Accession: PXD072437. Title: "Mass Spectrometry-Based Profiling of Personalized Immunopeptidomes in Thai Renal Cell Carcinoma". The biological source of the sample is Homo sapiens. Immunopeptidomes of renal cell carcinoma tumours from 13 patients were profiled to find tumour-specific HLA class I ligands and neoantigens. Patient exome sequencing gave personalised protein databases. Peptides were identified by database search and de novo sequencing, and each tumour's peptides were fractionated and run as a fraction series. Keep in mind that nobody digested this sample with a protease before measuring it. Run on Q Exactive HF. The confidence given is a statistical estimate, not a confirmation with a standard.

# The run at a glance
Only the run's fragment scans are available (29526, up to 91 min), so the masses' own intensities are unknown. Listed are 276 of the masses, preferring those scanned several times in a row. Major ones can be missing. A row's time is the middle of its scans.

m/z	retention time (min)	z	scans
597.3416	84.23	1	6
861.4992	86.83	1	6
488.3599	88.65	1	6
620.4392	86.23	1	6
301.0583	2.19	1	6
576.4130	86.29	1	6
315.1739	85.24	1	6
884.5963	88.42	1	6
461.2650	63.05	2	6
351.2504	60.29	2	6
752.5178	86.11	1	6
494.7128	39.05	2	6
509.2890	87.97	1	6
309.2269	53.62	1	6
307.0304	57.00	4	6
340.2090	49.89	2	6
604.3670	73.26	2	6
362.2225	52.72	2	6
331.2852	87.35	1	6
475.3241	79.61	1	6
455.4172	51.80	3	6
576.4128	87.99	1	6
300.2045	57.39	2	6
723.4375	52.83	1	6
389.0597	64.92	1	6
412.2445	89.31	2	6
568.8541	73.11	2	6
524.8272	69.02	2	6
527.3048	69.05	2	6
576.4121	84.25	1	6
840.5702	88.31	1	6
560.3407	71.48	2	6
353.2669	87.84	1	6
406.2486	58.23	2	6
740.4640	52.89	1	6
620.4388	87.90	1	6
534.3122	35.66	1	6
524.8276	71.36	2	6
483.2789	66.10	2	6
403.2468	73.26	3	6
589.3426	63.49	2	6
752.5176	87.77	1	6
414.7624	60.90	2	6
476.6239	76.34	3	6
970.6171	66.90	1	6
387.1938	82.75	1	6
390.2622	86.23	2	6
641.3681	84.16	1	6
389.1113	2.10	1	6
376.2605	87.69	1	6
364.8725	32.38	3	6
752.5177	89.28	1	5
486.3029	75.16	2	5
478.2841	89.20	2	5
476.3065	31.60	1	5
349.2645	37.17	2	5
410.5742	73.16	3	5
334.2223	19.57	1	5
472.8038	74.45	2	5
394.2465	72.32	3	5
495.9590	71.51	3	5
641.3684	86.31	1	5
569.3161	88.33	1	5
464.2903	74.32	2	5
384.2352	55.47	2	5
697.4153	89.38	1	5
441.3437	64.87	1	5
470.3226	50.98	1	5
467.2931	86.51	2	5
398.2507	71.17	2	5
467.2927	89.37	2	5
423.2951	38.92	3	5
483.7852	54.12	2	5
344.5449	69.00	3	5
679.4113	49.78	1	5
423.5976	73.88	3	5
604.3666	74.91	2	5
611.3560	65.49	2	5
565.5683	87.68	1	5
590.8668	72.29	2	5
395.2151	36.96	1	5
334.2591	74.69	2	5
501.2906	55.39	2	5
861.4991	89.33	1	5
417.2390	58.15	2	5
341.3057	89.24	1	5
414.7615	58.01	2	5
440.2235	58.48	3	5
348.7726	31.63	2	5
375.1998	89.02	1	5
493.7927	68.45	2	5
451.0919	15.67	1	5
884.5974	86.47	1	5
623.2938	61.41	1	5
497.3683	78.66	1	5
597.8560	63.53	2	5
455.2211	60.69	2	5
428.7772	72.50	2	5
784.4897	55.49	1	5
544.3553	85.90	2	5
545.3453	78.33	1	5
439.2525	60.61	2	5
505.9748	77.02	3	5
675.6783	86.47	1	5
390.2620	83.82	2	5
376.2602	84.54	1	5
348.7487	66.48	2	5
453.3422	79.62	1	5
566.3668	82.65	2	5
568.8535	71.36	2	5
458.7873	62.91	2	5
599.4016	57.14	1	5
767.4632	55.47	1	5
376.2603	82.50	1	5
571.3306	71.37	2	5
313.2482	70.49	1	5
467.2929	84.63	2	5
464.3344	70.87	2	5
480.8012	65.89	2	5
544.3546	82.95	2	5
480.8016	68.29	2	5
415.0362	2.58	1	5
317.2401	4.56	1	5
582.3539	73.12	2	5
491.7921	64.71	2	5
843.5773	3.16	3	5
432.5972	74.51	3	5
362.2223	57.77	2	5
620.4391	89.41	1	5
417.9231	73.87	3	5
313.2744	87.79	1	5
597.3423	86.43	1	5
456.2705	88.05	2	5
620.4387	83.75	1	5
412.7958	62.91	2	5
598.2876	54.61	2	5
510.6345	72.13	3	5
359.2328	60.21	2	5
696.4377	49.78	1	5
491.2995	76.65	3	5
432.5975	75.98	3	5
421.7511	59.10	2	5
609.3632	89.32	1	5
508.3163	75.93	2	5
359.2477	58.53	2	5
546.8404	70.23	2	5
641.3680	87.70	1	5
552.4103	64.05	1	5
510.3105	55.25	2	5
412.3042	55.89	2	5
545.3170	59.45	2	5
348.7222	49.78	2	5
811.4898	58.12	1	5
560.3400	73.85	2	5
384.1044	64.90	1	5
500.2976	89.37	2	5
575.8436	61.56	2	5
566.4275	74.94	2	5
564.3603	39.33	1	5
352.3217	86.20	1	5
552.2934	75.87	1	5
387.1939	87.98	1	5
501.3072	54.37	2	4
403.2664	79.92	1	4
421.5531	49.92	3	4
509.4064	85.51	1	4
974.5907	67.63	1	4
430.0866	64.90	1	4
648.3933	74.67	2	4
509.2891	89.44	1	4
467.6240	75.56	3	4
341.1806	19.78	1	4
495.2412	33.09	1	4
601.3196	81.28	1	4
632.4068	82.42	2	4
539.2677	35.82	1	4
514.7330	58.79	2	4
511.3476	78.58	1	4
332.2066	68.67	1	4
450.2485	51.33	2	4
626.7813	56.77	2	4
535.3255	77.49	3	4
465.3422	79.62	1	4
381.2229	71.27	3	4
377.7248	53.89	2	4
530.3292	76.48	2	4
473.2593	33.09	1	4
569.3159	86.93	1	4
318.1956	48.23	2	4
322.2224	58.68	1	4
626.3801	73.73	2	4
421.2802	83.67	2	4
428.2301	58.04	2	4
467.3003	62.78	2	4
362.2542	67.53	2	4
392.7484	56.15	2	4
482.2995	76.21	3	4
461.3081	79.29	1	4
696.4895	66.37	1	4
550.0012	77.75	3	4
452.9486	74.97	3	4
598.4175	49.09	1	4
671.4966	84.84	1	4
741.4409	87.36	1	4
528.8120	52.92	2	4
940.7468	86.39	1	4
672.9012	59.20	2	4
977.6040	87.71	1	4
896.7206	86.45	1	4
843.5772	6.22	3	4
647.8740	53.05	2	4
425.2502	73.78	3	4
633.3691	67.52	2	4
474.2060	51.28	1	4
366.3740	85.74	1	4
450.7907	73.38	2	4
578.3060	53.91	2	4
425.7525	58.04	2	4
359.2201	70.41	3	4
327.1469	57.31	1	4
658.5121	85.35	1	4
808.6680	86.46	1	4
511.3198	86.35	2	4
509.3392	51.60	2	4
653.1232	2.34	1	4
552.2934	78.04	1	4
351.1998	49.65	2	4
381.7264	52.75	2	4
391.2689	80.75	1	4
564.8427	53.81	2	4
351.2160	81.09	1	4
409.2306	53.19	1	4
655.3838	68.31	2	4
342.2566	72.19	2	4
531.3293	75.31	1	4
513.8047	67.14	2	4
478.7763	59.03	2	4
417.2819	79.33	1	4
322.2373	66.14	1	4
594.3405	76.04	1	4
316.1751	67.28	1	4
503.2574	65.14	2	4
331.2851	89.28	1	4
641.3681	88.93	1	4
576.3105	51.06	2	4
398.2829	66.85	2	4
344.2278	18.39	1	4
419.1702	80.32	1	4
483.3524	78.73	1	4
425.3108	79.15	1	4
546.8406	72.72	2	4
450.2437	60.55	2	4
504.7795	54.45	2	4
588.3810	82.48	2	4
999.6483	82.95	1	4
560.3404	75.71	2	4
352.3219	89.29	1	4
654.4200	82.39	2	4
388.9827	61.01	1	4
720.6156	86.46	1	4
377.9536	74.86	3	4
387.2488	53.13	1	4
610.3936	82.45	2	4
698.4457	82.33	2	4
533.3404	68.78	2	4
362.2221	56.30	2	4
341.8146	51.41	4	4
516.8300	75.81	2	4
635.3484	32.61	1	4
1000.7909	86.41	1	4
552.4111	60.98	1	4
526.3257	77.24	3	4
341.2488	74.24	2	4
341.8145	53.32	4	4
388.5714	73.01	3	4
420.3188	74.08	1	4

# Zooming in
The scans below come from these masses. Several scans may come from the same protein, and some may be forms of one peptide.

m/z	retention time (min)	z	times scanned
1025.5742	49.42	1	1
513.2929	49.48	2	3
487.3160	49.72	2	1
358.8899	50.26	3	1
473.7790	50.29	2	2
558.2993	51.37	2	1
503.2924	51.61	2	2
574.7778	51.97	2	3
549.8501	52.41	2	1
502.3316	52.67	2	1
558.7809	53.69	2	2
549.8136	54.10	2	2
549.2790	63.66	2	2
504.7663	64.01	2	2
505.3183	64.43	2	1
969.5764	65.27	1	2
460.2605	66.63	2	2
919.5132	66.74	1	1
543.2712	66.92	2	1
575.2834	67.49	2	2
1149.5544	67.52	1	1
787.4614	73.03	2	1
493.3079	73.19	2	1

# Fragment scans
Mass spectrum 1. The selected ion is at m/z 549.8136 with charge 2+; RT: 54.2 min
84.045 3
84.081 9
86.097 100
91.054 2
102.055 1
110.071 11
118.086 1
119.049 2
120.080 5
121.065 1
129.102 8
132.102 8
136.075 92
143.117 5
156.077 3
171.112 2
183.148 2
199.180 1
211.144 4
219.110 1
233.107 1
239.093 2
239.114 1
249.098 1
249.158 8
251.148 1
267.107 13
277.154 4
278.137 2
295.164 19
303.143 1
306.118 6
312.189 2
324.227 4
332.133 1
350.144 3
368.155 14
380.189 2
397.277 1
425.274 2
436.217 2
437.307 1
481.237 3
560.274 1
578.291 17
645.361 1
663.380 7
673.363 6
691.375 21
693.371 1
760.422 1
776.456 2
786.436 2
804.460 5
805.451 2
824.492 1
Matched peaks: 132.10 = y1 +L, 295.16 = y2 +Y, 267.11 = b2 +HE, 368.16 = b3 +T, 233.11 = b4^2 +P, 578.29 = b5 +L, 691.38 = b6 +I, 804.46 = b7 +I, 277.15 = y2-18, 249.10 = b2-18, 350.14 = b3-18, 673.36 = b6-18, 239.11 = a2, 663.38 = a6, 183.15 = internal PL-28, 211.14 = internal PL, 312.19 = internal TPL, 324.23 = internal PLI, 425.27 = internal TPLI, 84.05 = imm E-18, 86.10 = imm L/I, 102.06 = imm E, 110.07 = imm H, 136.08 = imm Y
First choice: HETPLIIYL
Probability correct: 0.99
Source protein: GPI-anchor transamidase component PIGU (PIGU, Q9H490)

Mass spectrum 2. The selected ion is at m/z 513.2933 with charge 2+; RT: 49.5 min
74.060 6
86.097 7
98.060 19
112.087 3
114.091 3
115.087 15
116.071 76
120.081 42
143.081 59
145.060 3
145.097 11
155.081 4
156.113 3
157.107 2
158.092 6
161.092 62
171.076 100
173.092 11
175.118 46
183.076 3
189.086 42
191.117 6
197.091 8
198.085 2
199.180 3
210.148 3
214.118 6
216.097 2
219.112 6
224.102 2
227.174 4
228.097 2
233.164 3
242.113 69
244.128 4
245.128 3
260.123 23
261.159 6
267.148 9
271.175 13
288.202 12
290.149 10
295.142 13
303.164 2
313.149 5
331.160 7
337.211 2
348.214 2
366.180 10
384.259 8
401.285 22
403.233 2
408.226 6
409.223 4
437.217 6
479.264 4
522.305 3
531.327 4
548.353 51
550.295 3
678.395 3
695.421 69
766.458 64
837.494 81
Matched peaks: 175.12 = y1 +R, 288.20 = y2 +L, 401.29 = y3 +L, 548.35 = y4 +F, 695.42 = y5 +F, 348.21 = y5^2, 766.46 = y6 +A, 837.49 = y7 +A, 189.09 = b2 +ST, 260.12 = b3 +A, 331.16 = b4 +A, 157.11 = y1-18, 158.09 = y1-17, 271.18 = y2-17, 384.26 = y3-17, 531.33 = y4-17, 678.40 = y5-17, 171.08 = b2-18, 242.11 = b3-18, 313.15 = b4-18, 161.09 = a2, 303.16 = a4, 115.09 = internal AA-28, 143.08 = internal AA, 145.10 = internal TA-28, 155.08 = internal TA-18, 173.09 = internal TA, 191.12 = internal AF-28, 199.18 = internal LL-28, 219.11 = internal AF, 227.17 = internal LL, 233.16 = internal FL-28, 244.13 = internal TAA, 261.16 = internal FL, 267.15 = internal FF-28, 290.15 = internal AAF, 295.14 = internal FF, 366.18 = internal AFF, 408.23 = internal FFL, 437.22 = internal AAFF, 479.26 = internal AFFL, 74.06 = imm T, 86.10 = imm L/I, 112.09 = imm R-17, 120.08 = imm F
First choice: STAAFFLLR
Probability correct: 0.99
Source protein: Glucose-6-phosphate exchanger SLC37A4 (SLC37A4, O43826)

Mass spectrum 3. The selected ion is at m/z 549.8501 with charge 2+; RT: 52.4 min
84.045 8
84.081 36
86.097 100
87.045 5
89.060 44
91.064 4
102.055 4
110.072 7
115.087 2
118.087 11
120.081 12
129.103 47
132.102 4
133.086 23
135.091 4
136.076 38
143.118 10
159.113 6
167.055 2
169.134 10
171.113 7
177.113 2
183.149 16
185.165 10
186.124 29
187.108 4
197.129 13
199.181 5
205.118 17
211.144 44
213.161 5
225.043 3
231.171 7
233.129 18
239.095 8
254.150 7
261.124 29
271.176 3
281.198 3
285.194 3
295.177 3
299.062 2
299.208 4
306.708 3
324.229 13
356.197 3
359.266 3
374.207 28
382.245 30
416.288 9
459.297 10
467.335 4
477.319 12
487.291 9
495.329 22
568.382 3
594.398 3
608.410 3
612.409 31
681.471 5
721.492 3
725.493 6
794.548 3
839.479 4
Matched peaks: 118.09 = y1 +V, 231.17 = y2 +L, 359.27 = y3 +K, 416.29 = y4 +G, 612.41 = y6 +PV, 306.71 = y6^2, 725.49 = y7 +I, 261.12 = b2 +YP, 374.21 = b3 +L, 487.29 = b4 +I, 213.16 = y2-18, 356.20 = b3-18, 233.13 = a2, 459.30 = a4, 254.15 = internal PVG, 285.19 = internal VGK, 299.21 = internal GKL, 324.23 = internal PLI, 382.25 = internal PVGK, 495.33 = internal PVGKL, 84.08 = imm K-17, 86.10 = imm L/I, 136.08 = imm Y
First choice: YPLIPVGKLV
Probability correct: 0.99
Source protein: Catalase (CAT, P04040)

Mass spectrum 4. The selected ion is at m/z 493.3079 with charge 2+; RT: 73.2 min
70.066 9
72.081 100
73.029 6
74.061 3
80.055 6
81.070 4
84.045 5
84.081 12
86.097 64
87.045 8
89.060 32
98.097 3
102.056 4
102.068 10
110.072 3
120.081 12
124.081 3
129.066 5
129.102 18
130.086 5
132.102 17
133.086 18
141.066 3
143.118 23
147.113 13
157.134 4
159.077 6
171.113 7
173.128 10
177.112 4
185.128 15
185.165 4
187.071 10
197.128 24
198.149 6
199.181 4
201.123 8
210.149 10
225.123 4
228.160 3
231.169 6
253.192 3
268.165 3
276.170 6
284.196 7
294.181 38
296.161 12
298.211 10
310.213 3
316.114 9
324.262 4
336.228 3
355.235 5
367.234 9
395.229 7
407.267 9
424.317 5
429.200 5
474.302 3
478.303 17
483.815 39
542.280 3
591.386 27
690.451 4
Matched peaks: 147.11 = y1 +K, 294.18 = y2 +F, 407.27 = y3 +I, 478.30 = y4 +A, 591.39 = y5 +I, 690.45 = y6 +V, 225.12 = b2 +[-17.0265]-QI, 296.16 = b3 +A, 395.23 = b4 +V, 129.10 = y1-18, 130.09 = y1-17, 276.17 = y2-18, 84.05 = a1, 197.13 = a2, 268.17 = a3, 367.23 = a4, 143.12 = internal AV-28, 157.13 = internal IA-28, 171.11 = internal AV, 185.13 = internal IA, 284.20 = internal IAV, 298.21 = internal IAI, 355.24 = internal AVIA, 72.08 = imm V, 84.08 = imm K-17, 86.10 = imm L/I, 120.08 = imm F
First choice: [-17.0265]-QIAVIAIFK
Probability correct: 0.99
Source protein: GPI-anchor transamidase component PIGU (PIGU, Q9H490)

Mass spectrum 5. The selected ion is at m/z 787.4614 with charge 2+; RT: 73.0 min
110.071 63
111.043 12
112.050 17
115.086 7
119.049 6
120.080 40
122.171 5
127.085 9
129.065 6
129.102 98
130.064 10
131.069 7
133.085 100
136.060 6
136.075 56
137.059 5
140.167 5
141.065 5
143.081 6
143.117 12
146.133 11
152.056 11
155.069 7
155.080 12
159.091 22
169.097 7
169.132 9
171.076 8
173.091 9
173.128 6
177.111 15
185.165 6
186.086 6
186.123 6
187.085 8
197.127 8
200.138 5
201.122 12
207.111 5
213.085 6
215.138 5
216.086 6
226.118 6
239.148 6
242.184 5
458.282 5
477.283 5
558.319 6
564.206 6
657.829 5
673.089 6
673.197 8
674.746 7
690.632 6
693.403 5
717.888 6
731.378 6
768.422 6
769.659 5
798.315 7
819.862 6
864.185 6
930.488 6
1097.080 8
Matched peaks: no assignments
First choice: none found

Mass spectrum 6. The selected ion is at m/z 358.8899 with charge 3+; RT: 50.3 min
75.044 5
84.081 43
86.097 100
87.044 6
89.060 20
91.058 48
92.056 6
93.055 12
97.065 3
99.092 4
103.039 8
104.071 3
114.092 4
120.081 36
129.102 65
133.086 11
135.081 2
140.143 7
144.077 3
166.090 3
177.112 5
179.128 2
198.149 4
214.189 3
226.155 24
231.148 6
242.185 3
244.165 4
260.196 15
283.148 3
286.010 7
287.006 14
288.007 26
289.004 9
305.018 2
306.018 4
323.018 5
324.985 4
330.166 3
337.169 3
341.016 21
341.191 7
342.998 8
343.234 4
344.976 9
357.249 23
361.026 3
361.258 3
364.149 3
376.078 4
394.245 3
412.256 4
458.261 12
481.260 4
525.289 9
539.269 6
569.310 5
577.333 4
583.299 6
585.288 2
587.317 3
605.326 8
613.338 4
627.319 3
Matched peaks: 260.20 = y2 +KL, 357.25 = y3 +P, 179.13 = y3^2, 242.19 = b2 +KL, 343.23 = b3 +T, 458.26 = b4 +D, 605.33 = b5 +F, 114.09 = y1-18, 587.32 = b5-18, 214.19 = a2, 577.33 = a5, 330.17 = internal LTD, 364.15 = internal TDF, 84.08 = imm K-17, 86.10 = imm L/I, 120.08 = imm F
First choice: KLTDFLPKL
Probability correct: 0.99
Source protein: Ubiquitin carboxyl-terminal hydrolase 25 (USP25, Q9UHP3)

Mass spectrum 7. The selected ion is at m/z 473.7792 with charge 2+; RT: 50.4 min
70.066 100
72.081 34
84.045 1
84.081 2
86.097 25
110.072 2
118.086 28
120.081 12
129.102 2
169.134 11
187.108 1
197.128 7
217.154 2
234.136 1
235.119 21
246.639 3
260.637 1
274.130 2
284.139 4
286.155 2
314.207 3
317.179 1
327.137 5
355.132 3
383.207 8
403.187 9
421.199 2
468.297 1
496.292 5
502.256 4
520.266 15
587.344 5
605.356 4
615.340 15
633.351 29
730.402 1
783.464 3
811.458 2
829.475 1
Matched peaks: 118.09 = y1 +V, 217.15 = y2 +V, 314.21 = y3 +P, 235.12 = b2 +HP, 421.20 = b3 +W, 520.27 = b4 +V, 260.64 = b4^2, 633.35 = b5 +L, 317.18 = b5^2, 730.40 = b6 +P, 829.48 = b7 +V, 403.19 = b3-18, 502.26 = b4-18, 615.34 = b5-18, 811.46 = b7-18, 605.36 = a5, 169.13 = internal PV-28, 197.13 = internal PV, 284.14 = internal PW, 286.16 = internal WV, 383.21 = internal PWV, 496.29 = internal PWVL, 70.07 = imm P, 72.08 = imm V, 86.10 = imm L/I, 110.07 = imm H
First choice: HPWVLPVV
Probability correct: 0.99
Source protein: Aspartate aminotransferase, cytoplasmic (GOT1, P17174)

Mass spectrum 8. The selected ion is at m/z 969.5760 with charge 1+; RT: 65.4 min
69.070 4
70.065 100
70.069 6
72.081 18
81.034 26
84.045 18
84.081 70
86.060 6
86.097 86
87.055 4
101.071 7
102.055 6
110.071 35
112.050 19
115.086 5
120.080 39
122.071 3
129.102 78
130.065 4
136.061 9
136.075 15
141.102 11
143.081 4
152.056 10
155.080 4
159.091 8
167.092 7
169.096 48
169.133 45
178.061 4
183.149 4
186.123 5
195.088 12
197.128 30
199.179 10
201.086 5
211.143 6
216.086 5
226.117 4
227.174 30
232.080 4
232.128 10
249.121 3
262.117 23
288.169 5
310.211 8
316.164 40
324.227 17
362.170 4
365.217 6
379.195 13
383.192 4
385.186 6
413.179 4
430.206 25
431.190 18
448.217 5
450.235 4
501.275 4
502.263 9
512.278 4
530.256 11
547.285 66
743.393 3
Matched peaks: 232.13 = y2 +NV, 379.20 = y3 +F, 450.24 = y4 +A, 547.29 = y5 +P, 227.17 = b2 +IL, 324.23 = b3 +P, 530.26 = y5-17, 199.18 = a2, 310.21 = internal LPV, 316.16 = internal PAF, 365.22 = internal PVPA, 430.21 = internal PAFN, 70.07 = imm P, 72.08 = imm V, 86.10 = imm L/I, 87.06 = imm N, 120.08 = imm F
First choice: ILPVPAFNV
Probability correct: 0.99
Source protein: Alpha-enolase (ENO1, P06733) (or a close relative)

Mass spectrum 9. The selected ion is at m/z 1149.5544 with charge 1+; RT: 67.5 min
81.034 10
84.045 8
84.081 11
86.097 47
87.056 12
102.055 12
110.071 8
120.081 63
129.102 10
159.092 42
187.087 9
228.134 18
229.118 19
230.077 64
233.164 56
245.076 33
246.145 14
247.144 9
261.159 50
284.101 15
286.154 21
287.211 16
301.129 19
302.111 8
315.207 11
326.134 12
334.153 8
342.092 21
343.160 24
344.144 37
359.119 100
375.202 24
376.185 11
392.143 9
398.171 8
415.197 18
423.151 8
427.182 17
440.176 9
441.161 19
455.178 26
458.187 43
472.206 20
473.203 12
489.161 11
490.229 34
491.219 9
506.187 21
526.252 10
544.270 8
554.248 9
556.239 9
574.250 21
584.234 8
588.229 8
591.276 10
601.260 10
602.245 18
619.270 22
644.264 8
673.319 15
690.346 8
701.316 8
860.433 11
Matched peaks: 246.15 = y2 +NL, 261.16 = b2 +FL, 375.20 = b3 +N, 490.23 = b4 +D, 619.27 = b5 +E, 228.13 = y2-18, 473.20 = b4-17, 601.26 = b5-18, 602.25 = b5-17, 701.32 = b6-17, 233.16 = a2, 591.28 = a5, 326.13 = internal DEV-18, 343.16 = internal LND, 344.14 = internal DEV, 359.12 = internal NDE, 415.20 = internal EVW, 458.19 = internal NDEV, 472.21 = internal LNDE, 84.05 = imm E-18, 86.10 = imm L/I, 87.06 = imm N, 102.06 = imm E, 120.08 = imm F, 159.09 = imm W
First choice: FLNDEVWNL
Probability correct: 0.99
Source protein: Quinone oxidoreductase-like protein 1 (CRYZL1, O95825)

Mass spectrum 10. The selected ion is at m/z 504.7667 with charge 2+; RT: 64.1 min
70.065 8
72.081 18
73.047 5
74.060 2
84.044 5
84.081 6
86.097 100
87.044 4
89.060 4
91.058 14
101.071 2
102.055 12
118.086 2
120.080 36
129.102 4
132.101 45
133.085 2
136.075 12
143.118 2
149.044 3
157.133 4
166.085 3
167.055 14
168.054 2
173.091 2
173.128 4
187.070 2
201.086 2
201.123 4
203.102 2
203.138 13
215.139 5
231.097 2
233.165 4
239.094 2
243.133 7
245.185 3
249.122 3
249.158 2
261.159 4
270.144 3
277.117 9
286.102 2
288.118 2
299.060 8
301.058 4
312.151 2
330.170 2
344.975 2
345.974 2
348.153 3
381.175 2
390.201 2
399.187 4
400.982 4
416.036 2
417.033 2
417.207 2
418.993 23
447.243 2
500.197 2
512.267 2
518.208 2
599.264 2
Matched peaks: 132.10 = y1 +L, 245.19 = y2 +L, 231.10 = b2 +TE, 518.21 = b5 +TDA, 500.20 = b5-18, 599.26 = b6-18, 74.06 = a1, 203.10 = a2, 187.07 = internal DA, 233.17 = internal FL-28, 261.16 = internal FL, 288.12 = internal TDA, 72.08 = imm V, 84.04 = imm E-18, 86.10 = imm L/I, 102.06 = imm E, 120.08 = imm F
First choice: TETDAVFLL
Probability correct: 0.90
Source protein: MORC family CW-type zinc finger protein 3 (MORC3, Q14149)

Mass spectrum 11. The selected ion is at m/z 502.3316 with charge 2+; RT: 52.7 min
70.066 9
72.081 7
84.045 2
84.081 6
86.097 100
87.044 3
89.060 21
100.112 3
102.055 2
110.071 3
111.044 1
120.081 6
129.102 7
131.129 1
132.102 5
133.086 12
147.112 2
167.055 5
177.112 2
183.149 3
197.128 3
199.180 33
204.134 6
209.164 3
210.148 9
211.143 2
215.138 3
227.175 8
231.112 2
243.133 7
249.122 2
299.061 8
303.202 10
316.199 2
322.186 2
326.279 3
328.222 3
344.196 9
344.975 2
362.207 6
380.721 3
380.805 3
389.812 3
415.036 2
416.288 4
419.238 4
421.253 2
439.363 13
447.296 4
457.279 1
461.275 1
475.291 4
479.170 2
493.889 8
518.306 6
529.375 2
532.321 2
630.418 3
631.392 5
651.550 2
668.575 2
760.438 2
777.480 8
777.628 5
Matched peaks: 147.11 = y1 +K, 204.13 = y2 +G, 303.20 = y3 +V, 416.29 = y4 +I, 529.38 = y5 +L, 630.42 = y6 +T, 777.48 = y7 +F, 227.18 = b2 +II, 475.29 = b4 +FT, 129.10 = y1-18, 209.16 = b2-18, 457.28 = b4-18, 199.18 = a2, 447.30 = a4, 197.13 = internal TL-18, 215.14 = internal TL, 231.11 = internal FT-18, 249.12 = internal FT, 328.22 = internal TLI, 344.20 = internal IFT-18, 362.21 = internal IFT, 72.08 = imm V, 84.08 = imm K-17, 86.10 = imm L/I, 120.08 = imm F
First choice: IIFTLIVGK
Probability correct: 0.99
Source protein: Transmembrane protein 234 (TMEM234, Q8WY98)

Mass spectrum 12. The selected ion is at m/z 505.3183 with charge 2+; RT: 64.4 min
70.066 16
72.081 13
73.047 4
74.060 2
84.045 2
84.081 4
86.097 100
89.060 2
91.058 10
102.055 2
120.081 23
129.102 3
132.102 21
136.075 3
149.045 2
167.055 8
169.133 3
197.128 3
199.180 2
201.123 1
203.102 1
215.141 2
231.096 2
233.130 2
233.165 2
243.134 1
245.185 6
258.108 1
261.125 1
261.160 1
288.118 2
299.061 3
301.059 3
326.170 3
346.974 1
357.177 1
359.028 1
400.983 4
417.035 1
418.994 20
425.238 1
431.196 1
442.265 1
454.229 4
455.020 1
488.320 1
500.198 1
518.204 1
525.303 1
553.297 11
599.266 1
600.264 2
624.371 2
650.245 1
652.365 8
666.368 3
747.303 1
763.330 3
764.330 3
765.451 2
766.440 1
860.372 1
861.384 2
Matched peaks: 132.10 = y1 +I, 245.19 = y2 +L, 197.13 = b2 +VP, 425.24 = b4 +VE, 553.30 = b5 +Q, 652.37 = b6 +V, 765.45 = b7 +L, 169.13 = a2, 525.30 = a5, 624.37 = a6, 258.11 = internal EQ, 326.17 = internal PVE, 357.18 = internal VEQ, 454.23 = internal PVEQ, 70.07 = imm P, 72.08 = imm V, 84.05 = imm E-18, 86.10 = imm L/I, 102.06 = imm E
First choice: VPVEQVLLI
Probability correct: 0.99
Source protein: Mitochondrial fission regulator 2 (MTFR2, Q6P444)

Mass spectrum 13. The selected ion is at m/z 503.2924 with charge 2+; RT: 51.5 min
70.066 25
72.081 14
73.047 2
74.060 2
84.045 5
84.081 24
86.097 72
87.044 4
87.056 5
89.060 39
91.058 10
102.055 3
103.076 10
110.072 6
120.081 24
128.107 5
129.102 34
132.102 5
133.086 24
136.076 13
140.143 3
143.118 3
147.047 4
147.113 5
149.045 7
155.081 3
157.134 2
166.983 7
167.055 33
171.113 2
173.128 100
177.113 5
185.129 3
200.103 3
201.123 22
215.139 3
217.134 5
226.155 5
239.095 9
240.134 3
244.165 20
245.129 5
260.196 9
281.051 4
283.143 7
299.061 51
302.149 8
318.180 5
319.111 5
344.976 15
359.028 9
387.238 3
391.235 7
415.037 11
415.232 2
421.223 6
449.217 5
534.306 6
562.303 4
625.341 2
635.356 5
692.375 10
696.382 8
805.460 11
Matched peaks: 147.11 = y1 +K, 244.17 = y2 +P, 391.24 = y3 +F, 635.36 = y5 +PF, 318.18 = y5^2, 692.38 = y6 +G, 805.46 = y7 +L, 201.12 = b2 +SI, 129.10 = y1-18, 226.16 = y2-18, 173.13 = a2, 302.15 = internal GPF, 415.23 = internal LGPF, 449.22 = internal GPFF, 70.07 = imm P, 84.08 = imm K-17, 86.10 = imm L/I, 120.08 = imm F
First choice: SILGPFFPK
Probability correct: 0.98
Source protein: MFS-type transporter SLC18B1 (SLC18B1, Q6NT16)

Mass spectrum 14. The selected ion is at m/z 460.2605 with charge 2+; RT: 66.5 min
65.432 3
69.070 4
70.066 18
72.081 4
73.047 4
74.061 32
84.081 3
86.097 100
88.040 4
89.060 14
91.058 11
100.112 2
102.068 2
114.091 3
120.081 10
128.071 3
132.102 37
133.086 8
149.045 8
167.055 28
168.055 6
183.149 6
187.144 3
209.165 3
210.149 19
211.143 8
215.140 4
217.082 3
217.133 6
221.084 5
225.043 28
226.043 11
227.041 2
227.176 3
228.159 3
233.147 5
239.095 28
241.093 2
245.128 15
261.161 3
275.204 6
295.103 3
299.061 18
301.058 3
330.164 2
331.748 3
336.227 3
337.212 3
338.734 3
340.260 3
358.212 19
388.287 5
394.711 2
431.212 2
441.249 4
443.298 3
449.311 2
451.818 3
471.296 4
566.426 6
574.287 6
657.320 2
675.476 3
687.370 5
Matched peaks: 132.10 = y1 +I, 233.15 = y2 +T, 211.14 = b2 +LP, 358.21 = b3 +F, 471.30 = b4 +L, 687.37 = b6 +TD, 114.09 = y1-18, 215.14 = y2-18, 330.16 = y3-18, 431.21 = y4-18, 183.15 = a2, 443.30 = a4, 574.29 = internal PFLTD, 70.07 = imm P, 74.06 = imm T, 86.10 = imm L/I, 88.04 = imm D, 120.08 = imm F
First choice: LPFLTDTI
Probability correct: 0.98
Source protein: Serine/threonine-protein phosphatase 2A 65 kDa regulatory subunit A alpha isoform (PPP2R1A, P30153) (or a close relative)

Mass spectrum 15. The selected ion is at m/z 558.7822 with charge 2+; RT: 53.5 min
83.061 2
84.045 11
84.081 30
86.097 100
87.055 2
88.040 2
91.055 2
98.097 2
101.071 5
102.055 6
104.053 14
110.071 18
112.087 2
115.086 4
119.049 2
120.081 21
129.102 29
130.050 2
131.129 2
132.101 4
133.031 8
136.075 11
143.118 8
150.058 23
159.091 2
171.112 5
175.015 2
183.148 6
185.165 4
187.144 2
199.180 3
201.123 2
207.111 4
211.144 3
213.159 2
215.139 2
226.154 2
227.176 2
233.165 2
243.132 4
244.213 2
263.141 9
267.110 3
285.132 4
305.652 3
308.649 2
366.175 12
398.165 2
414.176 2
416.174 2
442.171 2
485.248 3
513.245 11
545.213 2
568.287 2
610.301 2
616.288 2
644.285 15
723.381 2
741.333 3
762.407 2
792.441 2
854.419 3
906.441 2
Matched peaks: 150.06 = y1 +M, 263.14 = y2 +L, 366.18 = b3 +VEH, 513.25 = b4 +F, 644.29 = b5 +M, 741.33 = b6 +P, 854.42 = b7 +I, 201.12 = a2, 485.25 = a4, 616.29 = a5, 183.15 = internal PI-28, 199.18 = internal IL-28, 211.14 = internal PI, 227.18 = internal IL, 267.11 = internal EH, 285.13 = internal HF, 414.18 = internal EHF, 416.17 = internal HFM, 545.21 = internal EHFM, 84.05 = imm E-18, 86.10 = imm L/I, 102.06 = imm E, 104.05 = imm M, 110.07 = imm H, 120.08 = imm F
First choice: VEHFMPILM
Probability correct: 0.99
Source protein: AP-1 complex subunit mu-1 (AP1M1, Q9BXS5)

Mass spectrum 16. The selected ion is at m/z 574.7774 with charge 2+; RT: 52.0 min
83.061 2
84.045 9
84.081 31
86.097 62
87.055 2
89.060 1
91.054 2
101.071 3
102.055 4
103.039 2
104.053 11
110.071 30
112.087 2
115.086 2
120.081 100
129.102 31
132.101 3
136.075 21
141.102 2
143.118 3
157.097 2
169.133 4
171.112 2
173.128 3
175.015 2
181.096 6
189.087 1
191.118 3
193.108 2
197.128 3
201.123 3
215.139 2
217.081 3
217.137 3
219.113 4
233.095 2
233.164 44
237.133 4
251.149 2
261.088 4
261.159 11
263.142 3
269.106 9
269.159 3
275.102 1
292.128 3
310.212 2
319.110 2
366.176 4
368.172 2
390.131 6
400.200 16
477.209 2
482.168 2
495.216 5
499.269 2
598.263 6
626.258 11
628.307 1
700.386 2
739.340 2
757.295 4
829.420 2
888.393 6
Matched peaks: 132.10 = y1 +I, 263.14 = y2 +M, 400.20 = y3 +H, 499.27 = y4 +V, 628.31 = y5 +E, 888.39 = y7 +ME, 261.16 = b2 +FL, 739.34 = y6-18, 233.16 = a2, 233.10 = internal ME-28, 237.13 = internal VH, 261.09 = internal ME, 269.11 = internal HM, 366.18 = internal EVH, 368.17 = internal VHM, 390.13 = internal MEE, 495.22 = internal EEVH, 84.05 = imm E-18, 86.10 = imm L/I, 102.06 = imm E, 104.05 = imm M, 110.07 = imm H, 120.08 = imm F
First choice: FLMEEVHMI
Probability correct: 0.99
Source protein: ATP-binding cassette sub-family C member 5 (ABCC5, O15440)

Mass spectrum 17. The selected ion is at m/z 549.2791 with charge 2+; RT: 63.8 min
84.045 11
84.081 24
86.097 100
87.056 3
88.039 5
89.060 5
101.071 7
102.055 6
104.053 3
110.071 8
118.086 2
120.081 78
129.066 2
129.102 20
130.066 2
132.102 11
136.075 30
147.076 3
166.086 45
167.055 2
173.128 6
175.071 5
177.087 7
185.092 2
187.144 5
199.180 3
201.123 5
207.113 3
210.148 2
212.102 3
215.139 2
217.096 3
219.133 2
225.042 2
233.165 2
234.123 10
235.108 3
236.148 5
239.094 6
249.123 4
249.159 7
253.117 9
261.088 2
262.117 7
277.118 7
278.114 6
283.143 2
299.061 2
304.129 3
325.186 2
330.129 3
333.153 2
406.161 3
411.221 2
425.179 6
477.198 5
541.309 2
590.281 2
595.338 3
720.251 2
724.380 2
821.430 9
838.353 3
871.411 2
Matched peaks: 166.09 = y1 +F, 277.12 = b2 +FE, 406.16 = b3 +E, 477.20 = b4 +A, 590.28 = b5 +L, 249.12 = a2, 187.14 = internal TI-28, 215.14 = internal TI, 330.13 = internal EEA, 84.05 = imm E-18, 86.10 = imm L/I, 101.07 = imm Q, 102.06 = imm E, 120.08 = imm F
First choice: FEEALQTIF
Probability correct: 0.95
Source protein: Unconventional myosin-Id (MYO1D, O94832)

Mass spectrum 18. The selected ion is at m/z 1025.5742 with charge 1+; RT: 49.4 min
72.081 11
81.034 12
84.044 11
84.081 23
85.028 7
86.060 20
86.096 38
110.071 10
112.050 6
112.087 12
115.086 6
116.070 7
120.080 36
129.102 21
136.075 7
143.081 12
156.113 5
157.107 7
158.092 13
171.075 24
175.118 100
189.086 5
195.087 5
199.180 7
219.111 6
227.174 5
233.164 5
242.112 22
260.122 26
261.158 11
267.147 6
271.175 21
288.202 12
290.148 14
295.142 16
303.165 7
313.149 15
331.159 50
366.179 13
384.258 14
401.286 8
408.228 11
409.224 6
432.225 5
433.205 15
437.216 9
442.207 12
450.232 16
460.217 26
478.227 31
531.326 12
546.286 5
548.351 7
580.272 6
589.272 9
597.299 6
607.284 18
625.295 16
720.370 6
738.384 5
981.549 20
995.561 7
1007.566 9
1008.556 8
The same neutral mass as scan 2, at another charge and at about the same time. Recurring here: that scan's b2, b3, b4, y1, y2, y3 and y4.
Matched peaks: 175.12 = y1 +R, 288.20 = y2 +L, 401.29 = y3 +L, 548.35 = y4 +F, 189.09 = b2 +ST, 260.12 = b3 +A, 331.16 = b4 +A, 478.23 = b5 +F, 625.30 = b6 +F, 738.38 = b7 +L, 157.11 = y1-18, 531.33 = y4-17, 313.15 = b4-18, 460.22 = b5-18, 607.28 = b6-18, 720.37 = b7-18, 303.17 = a4, 450.23 = a5, 597.30 = a6, 1007.57 = prec-18, 115.09 = internal AA-28, 143.08 = internal AA, 199.18 = internal LL-28, 219.11 = internal AF, 227.17 = internal LL, 233.16 = internal FL-28, 261.16 = internal FL, 267.15 = internal FF-28, 290.15 = internal AAF, 295.14 = internal FF, 366.18 = internal AFF, 408.23 = internal FFL, 437.22 = internal AAFF, 86.10 = imm L/I, 112.09 = imm R-17, 120.08 = imm F
First choice: STAAFFLLR
Probability correct: 0.99
Source protein: Glucose-6-phosphate exchanger SLC37A4 (SLC37A4, O43826)

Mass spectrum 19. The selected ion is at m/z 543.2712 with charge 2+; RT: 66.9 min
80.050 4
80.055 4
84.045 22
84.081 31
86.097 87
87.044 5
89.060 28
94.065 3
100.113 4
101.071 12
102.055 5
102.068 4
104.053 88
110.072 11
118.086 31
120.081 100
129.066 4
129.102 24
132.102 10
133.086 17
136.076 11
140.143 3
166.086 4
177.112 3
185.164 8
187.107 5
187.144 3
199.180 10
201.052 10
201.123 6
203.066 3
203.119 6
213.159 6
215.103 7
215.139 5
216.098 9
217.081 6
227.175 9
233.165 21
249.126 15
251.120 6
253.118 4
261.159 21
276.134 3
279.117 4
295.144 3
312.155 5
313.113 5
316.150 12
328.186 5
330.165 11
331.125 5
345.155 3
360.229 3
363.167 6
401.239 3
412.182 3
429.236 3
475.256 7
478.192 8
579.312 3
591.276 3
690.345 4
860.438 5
Matched peaks: 118.09 = y1 +V, 249.13 = y2 +M, 261.16 = b2 +FL, 360.23 = b3 +V, 475.26 = b4 +D, 690.35 = b6 +SQ, 233.17 = a2, 185.16 = internal LV-28, 187.11 = internal VD-28, 203.07 = internal DS, 213.16 = internal LV, 215.10 = internal VD, 216.10 = internal SQ, 251.12 = internal FM-28, 276.13 = internal QF, 279.12 = internal FM, 313.11 = internal DSQ-18, 328.19 = internal LVD, 331.13 = internal DSQ, 345.16 = internal SQF-18, 363.17 = internal SQF, 478.19 = internal DSQF, 84.05 = imm Q-17, 86.10 = imm L/I, 101.07 = imm Q, 104.05 = imm M, 120.08 = imm F
First choice: FLVDSQFMV
Probability correct: 0.99
Source protein: GPN-loop GTPase 3 (GPN3, Q9UHW5)

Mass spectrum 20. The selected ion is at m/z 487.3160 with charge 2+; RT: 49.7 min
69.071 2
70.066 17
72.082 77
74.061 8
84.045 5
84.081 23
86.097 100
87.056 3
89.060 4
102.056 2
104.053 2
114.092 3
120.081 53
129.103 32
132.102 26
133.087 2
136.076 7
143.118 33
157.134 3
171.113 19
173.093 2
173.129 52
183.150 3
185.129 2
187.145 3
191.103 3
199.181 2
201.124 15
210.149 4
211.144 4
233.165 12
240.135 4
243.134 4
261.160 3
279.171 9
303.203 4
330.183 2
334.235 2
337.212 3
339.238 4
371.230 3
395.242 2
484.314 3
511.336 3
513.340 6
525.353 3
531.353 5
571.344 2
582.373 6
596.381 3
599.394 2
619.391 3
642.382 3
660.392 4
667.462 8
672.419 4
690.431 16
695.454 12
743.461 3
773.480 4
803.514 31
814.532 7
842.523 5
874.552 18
Matched peaks: 132.10 = y1 +I, 279.17 = y2 +F, 619.39 = y5 +RAL, 690.43 = y6 +A, 803.51 = y7 +L, 874.55 = y8 +A, 171.11 = b2 +VA, 511.34 = b5 +LAR, 582.37 = b6 +A, 695.45 = b7 +L, 842.52 = b8 +F, 114.09 = y1-18, 261.16 = y2-18, 143.12 = a2, 667.46 = a7, 814.53 = a8, 157.13 = internal AL-28, 185.13 = internal AL, 72.08 = imm V, 86.10 = imm L/I, 120.08 = imm F
First choice: VALARALFI
Probability correct: 0.90
Source protein: ATP-binding cassette sub-family F member 2 (ABCF2, Q9UG63)

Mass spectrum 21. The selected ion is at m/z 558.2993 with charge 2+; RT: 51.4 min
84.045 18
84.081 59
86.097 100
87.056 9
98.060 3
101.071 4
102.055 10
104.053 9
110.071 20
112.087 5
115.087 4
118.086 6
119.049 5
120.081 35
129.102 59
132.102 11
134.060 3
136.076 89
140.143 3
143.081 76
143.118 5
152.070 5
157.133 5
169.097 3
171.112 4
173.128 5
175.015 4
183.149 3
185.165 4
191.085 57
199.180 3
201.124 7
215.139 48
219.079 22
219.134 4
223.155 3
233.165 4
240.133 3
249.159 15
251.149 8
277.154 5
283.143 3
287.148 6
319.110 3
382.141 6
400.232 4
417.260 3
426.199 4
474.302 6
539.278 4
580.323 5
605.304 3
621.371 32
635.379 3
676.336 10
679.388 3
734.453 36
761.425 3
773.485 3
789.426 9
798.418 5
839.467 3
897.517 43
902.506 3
Matched peaks: 118.09 = y1 +V, 219.13 = y2 +T, 474.30 = y4 +RV, 621.37 = y5 +F, 734.45 = y6 +L, 897.52 = y7 +Y, 219.08 = b2 +SM, 382.14 = b3 +Y, 201.12 = y2-18, 191.09 = a2, 249.16 = internal YL-28, 277.15 = internal YL, 417.26 = internal LFR, 580.32 = internal YLFR, 86.10 = imm L/I, 104.05 = imm M, 112.09 = imm R-17, 120.08 = imm F, 136.08 = imm Y
First choice: SMYLFRVTV
Probability correct: 0.99
Source protein: Glucose-6-phosphate exchanger SLC37A4 (SLC37A4, O43826)

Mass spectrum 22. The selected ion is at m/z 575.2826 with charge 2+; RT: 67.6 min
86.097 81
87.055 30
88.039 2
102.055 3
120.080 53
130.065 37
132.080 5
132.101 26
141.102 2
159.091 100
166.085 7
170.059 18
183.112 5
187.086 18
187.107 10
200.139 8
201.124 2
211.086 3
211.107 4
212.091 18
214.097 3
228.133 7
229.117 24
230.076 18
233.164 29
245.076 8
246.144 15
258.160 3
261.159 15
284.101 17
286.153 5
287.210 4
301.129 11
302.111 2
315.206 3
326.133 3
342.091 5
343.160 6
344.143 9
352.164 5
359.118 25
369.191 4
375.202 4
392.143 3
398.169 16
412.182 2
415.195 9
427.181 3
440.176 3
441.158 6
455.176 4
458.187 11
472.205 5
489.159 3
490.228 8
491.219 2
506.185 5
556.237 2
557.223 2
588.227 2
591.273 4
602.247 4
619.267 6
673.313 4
Same neutral mass as scan 9, in a different charge state and at about the same time. The peaks in common include that scan's b2, b3, b4, b5 and y2.
Matched peaks: 132.10 = y1 +L, 246.14 = y2 +N, 261.16 = b2 +FL, 375.20 = b3 +N, 490.23 = b4 +D, 619.27 = b5 +E, 228.13 = y2-18, 229.12 = y2-17, 415.20 = y3-17, 602.25 = b5-17, 233.16 = a2, 591.27 = a5, 230.08 = internal ND, 245.08 = internal DE, 258.16 = internal VW-28, 286.15 = internal VW, 301.13 = internal WN, 326.13 = internal DEV-18, 343.16 = internal LND, 344.14 = internal DEV, 359.12 = internal NDE, 458.19 = internal NDEV, 472.21 = internal LNDE, 86.10 = imm L/I, 87.06 = imm N, 88.04 = imm D, 102.06 = imm E, 120.08 = imm F, 159.09 = imm W
First choice: FLNDEVWNL
Probability correct: 0.99
Source protein: Quinone oxidoreductase-like protein 1 (CRYZL1, O95825)

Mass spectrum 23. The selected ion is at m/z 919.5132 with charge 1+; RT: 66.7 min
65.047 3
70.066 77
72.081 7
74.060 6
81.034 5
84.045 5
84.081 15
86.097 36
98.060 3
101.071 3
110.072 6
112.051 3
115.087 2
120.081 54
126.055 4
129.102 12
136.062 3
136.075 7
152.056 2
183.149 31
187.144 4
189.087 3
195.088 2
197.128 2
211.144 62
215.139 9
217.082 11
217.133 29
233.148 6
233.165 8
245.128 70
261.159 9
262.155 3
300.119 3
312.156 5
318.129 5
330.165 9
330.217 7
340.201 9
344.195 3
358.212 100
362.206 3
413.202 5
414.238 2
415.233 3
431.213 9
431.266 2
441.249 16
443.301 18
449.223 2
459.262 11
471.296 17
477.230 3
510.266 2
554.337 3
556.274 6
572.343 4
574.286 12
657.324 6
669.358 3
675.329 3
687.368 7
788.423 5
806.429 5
The same neutral mass as scan 14, in a different charge state and at about the same time. Recurring here: that scan's b2, b3, b4, b6 and y2.
Matched peaks: 233.15 = y2 +TI, 449.22 = y4 +TD, 806.43 = y7 +PFL, 211.14 = b2 +LP, 358.21 = b3 +F, 471.30 = b4 +L, 572.34 = b5 +T, 687.37 = b6 +D, 788.42 = b7 +T, 215.14 = y2-18, 330.17 = y3-18, 431.21 = y4-18, 554.34 = b5-18, 669.36 = b6-18, 183.15 = a2, 330.22 = a3, 443.30 = a4, 189.09 = internal TD-28, 217.08 = internal TD, 217.13 = internal PF-28, 233.17 = internal FL-28, 245.13 = internal PF, 261.16 = internal FL, 300.12 = internal TDT-18, 318.13 = internal TDT, 344.20 = internal FLT-18, 362.21 = internal FLT, 459.26 = internal PFLT, 477.23 = internal FLTD, 574.29 = internal PFLTD, 675.33 = internal PFLTDT, 70.07 = imm P, 74.06 = imm T, 86.10 = imm L/I, 120.08 = imm F
First choice: LPFLTDTI
Probability correct: 0.99
Source protein: Serine/threonine-protein phosphatase 2A 65 kDa regulatory subunit A alpha isoform (PPP2R1A, P30153) (or a close relative)

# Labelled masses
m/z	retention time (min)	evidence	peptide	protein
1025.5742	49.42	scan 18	STAAFFLLR	SLC37A4
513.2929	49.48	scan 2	STAAFFLLR	SLC37A4
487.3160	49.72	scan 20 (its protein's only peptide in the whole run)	VALARALFI	ABCF2 (rests on one peptide)
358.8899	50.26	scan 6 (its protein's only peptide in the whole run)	KLTDFLPKL	USP25 (rests on one peptide)
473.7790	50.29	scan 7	HPWVLPVV	GOT1
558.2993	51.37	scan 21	SMYLFRVTV	SLC37A4
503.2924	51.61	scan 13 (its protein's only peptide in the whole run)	SILGPFFPK	SLC18B1 (rests on one peptide)
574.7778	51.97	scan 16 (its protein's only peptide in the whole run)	FLMEEVHMI	ABCC5 (rests on one peptide)
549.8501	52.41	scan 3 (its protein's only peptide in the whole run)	YPLIPVGKLV	CAT (rests on one peptide)
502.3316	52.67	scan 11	IIFTLIVGK	TMEM234
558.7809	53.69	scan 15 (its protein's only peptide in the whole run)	VEHFMPILM	AP1M1 (rests on one peptide)
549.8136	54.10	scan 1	HETPLIIYL	PIGU
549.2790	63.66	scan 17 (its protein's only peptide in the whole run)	FEEALQTIF	MYO1D (rests on one peptide)
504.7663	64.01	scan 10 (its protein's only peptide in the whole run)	TETDAVFLL	MORC3 (rests on one peptide)
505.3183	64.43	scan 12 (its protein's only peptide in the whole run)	VPVEQVLLI	MTFR2 (rests on one peptide)
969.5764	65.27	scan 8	ILPVPAFNV	ENO1 (or a close relative)
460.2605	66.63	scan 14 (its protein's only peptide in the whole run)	LPFLTDTI	PPP2R1A (or a close relative) (rests on one peptide)
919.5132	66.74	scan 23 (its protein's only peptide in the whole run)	LPFLTDTI	PPP2R1A (or a close relative) (rests on one peptide)
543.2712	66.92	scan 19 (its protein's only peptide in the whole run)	FLVDSQFMV	GPN3 (rests on one peptide)
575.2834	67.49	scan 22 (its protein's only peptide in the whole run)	FLNDEVWNL	CRYZL1 (rests on one peptide)
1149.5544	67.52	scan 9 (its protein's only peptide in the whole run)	FLNDEVWNL	CRYZL1 (rests on one peptide)
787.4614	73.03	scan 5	not assigned	-
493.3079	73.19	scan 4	[-17.0265]-QIAVIAIFK	PIGU

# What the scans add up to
- Scans 1 and 4: 2 peptides of GPI-anchor transamidase component PIGU (PIGU, Q9H490). These scans cover residues 64-72 and 319-327 of its 435 residues.
- Scans 2, 18 and 21: 2 peptides of Glucose-6-phosphate exchanger SLC37A4 (SLC37A4, O43826). These scans cover residues 314-322 and 407-415 of its 429 residues.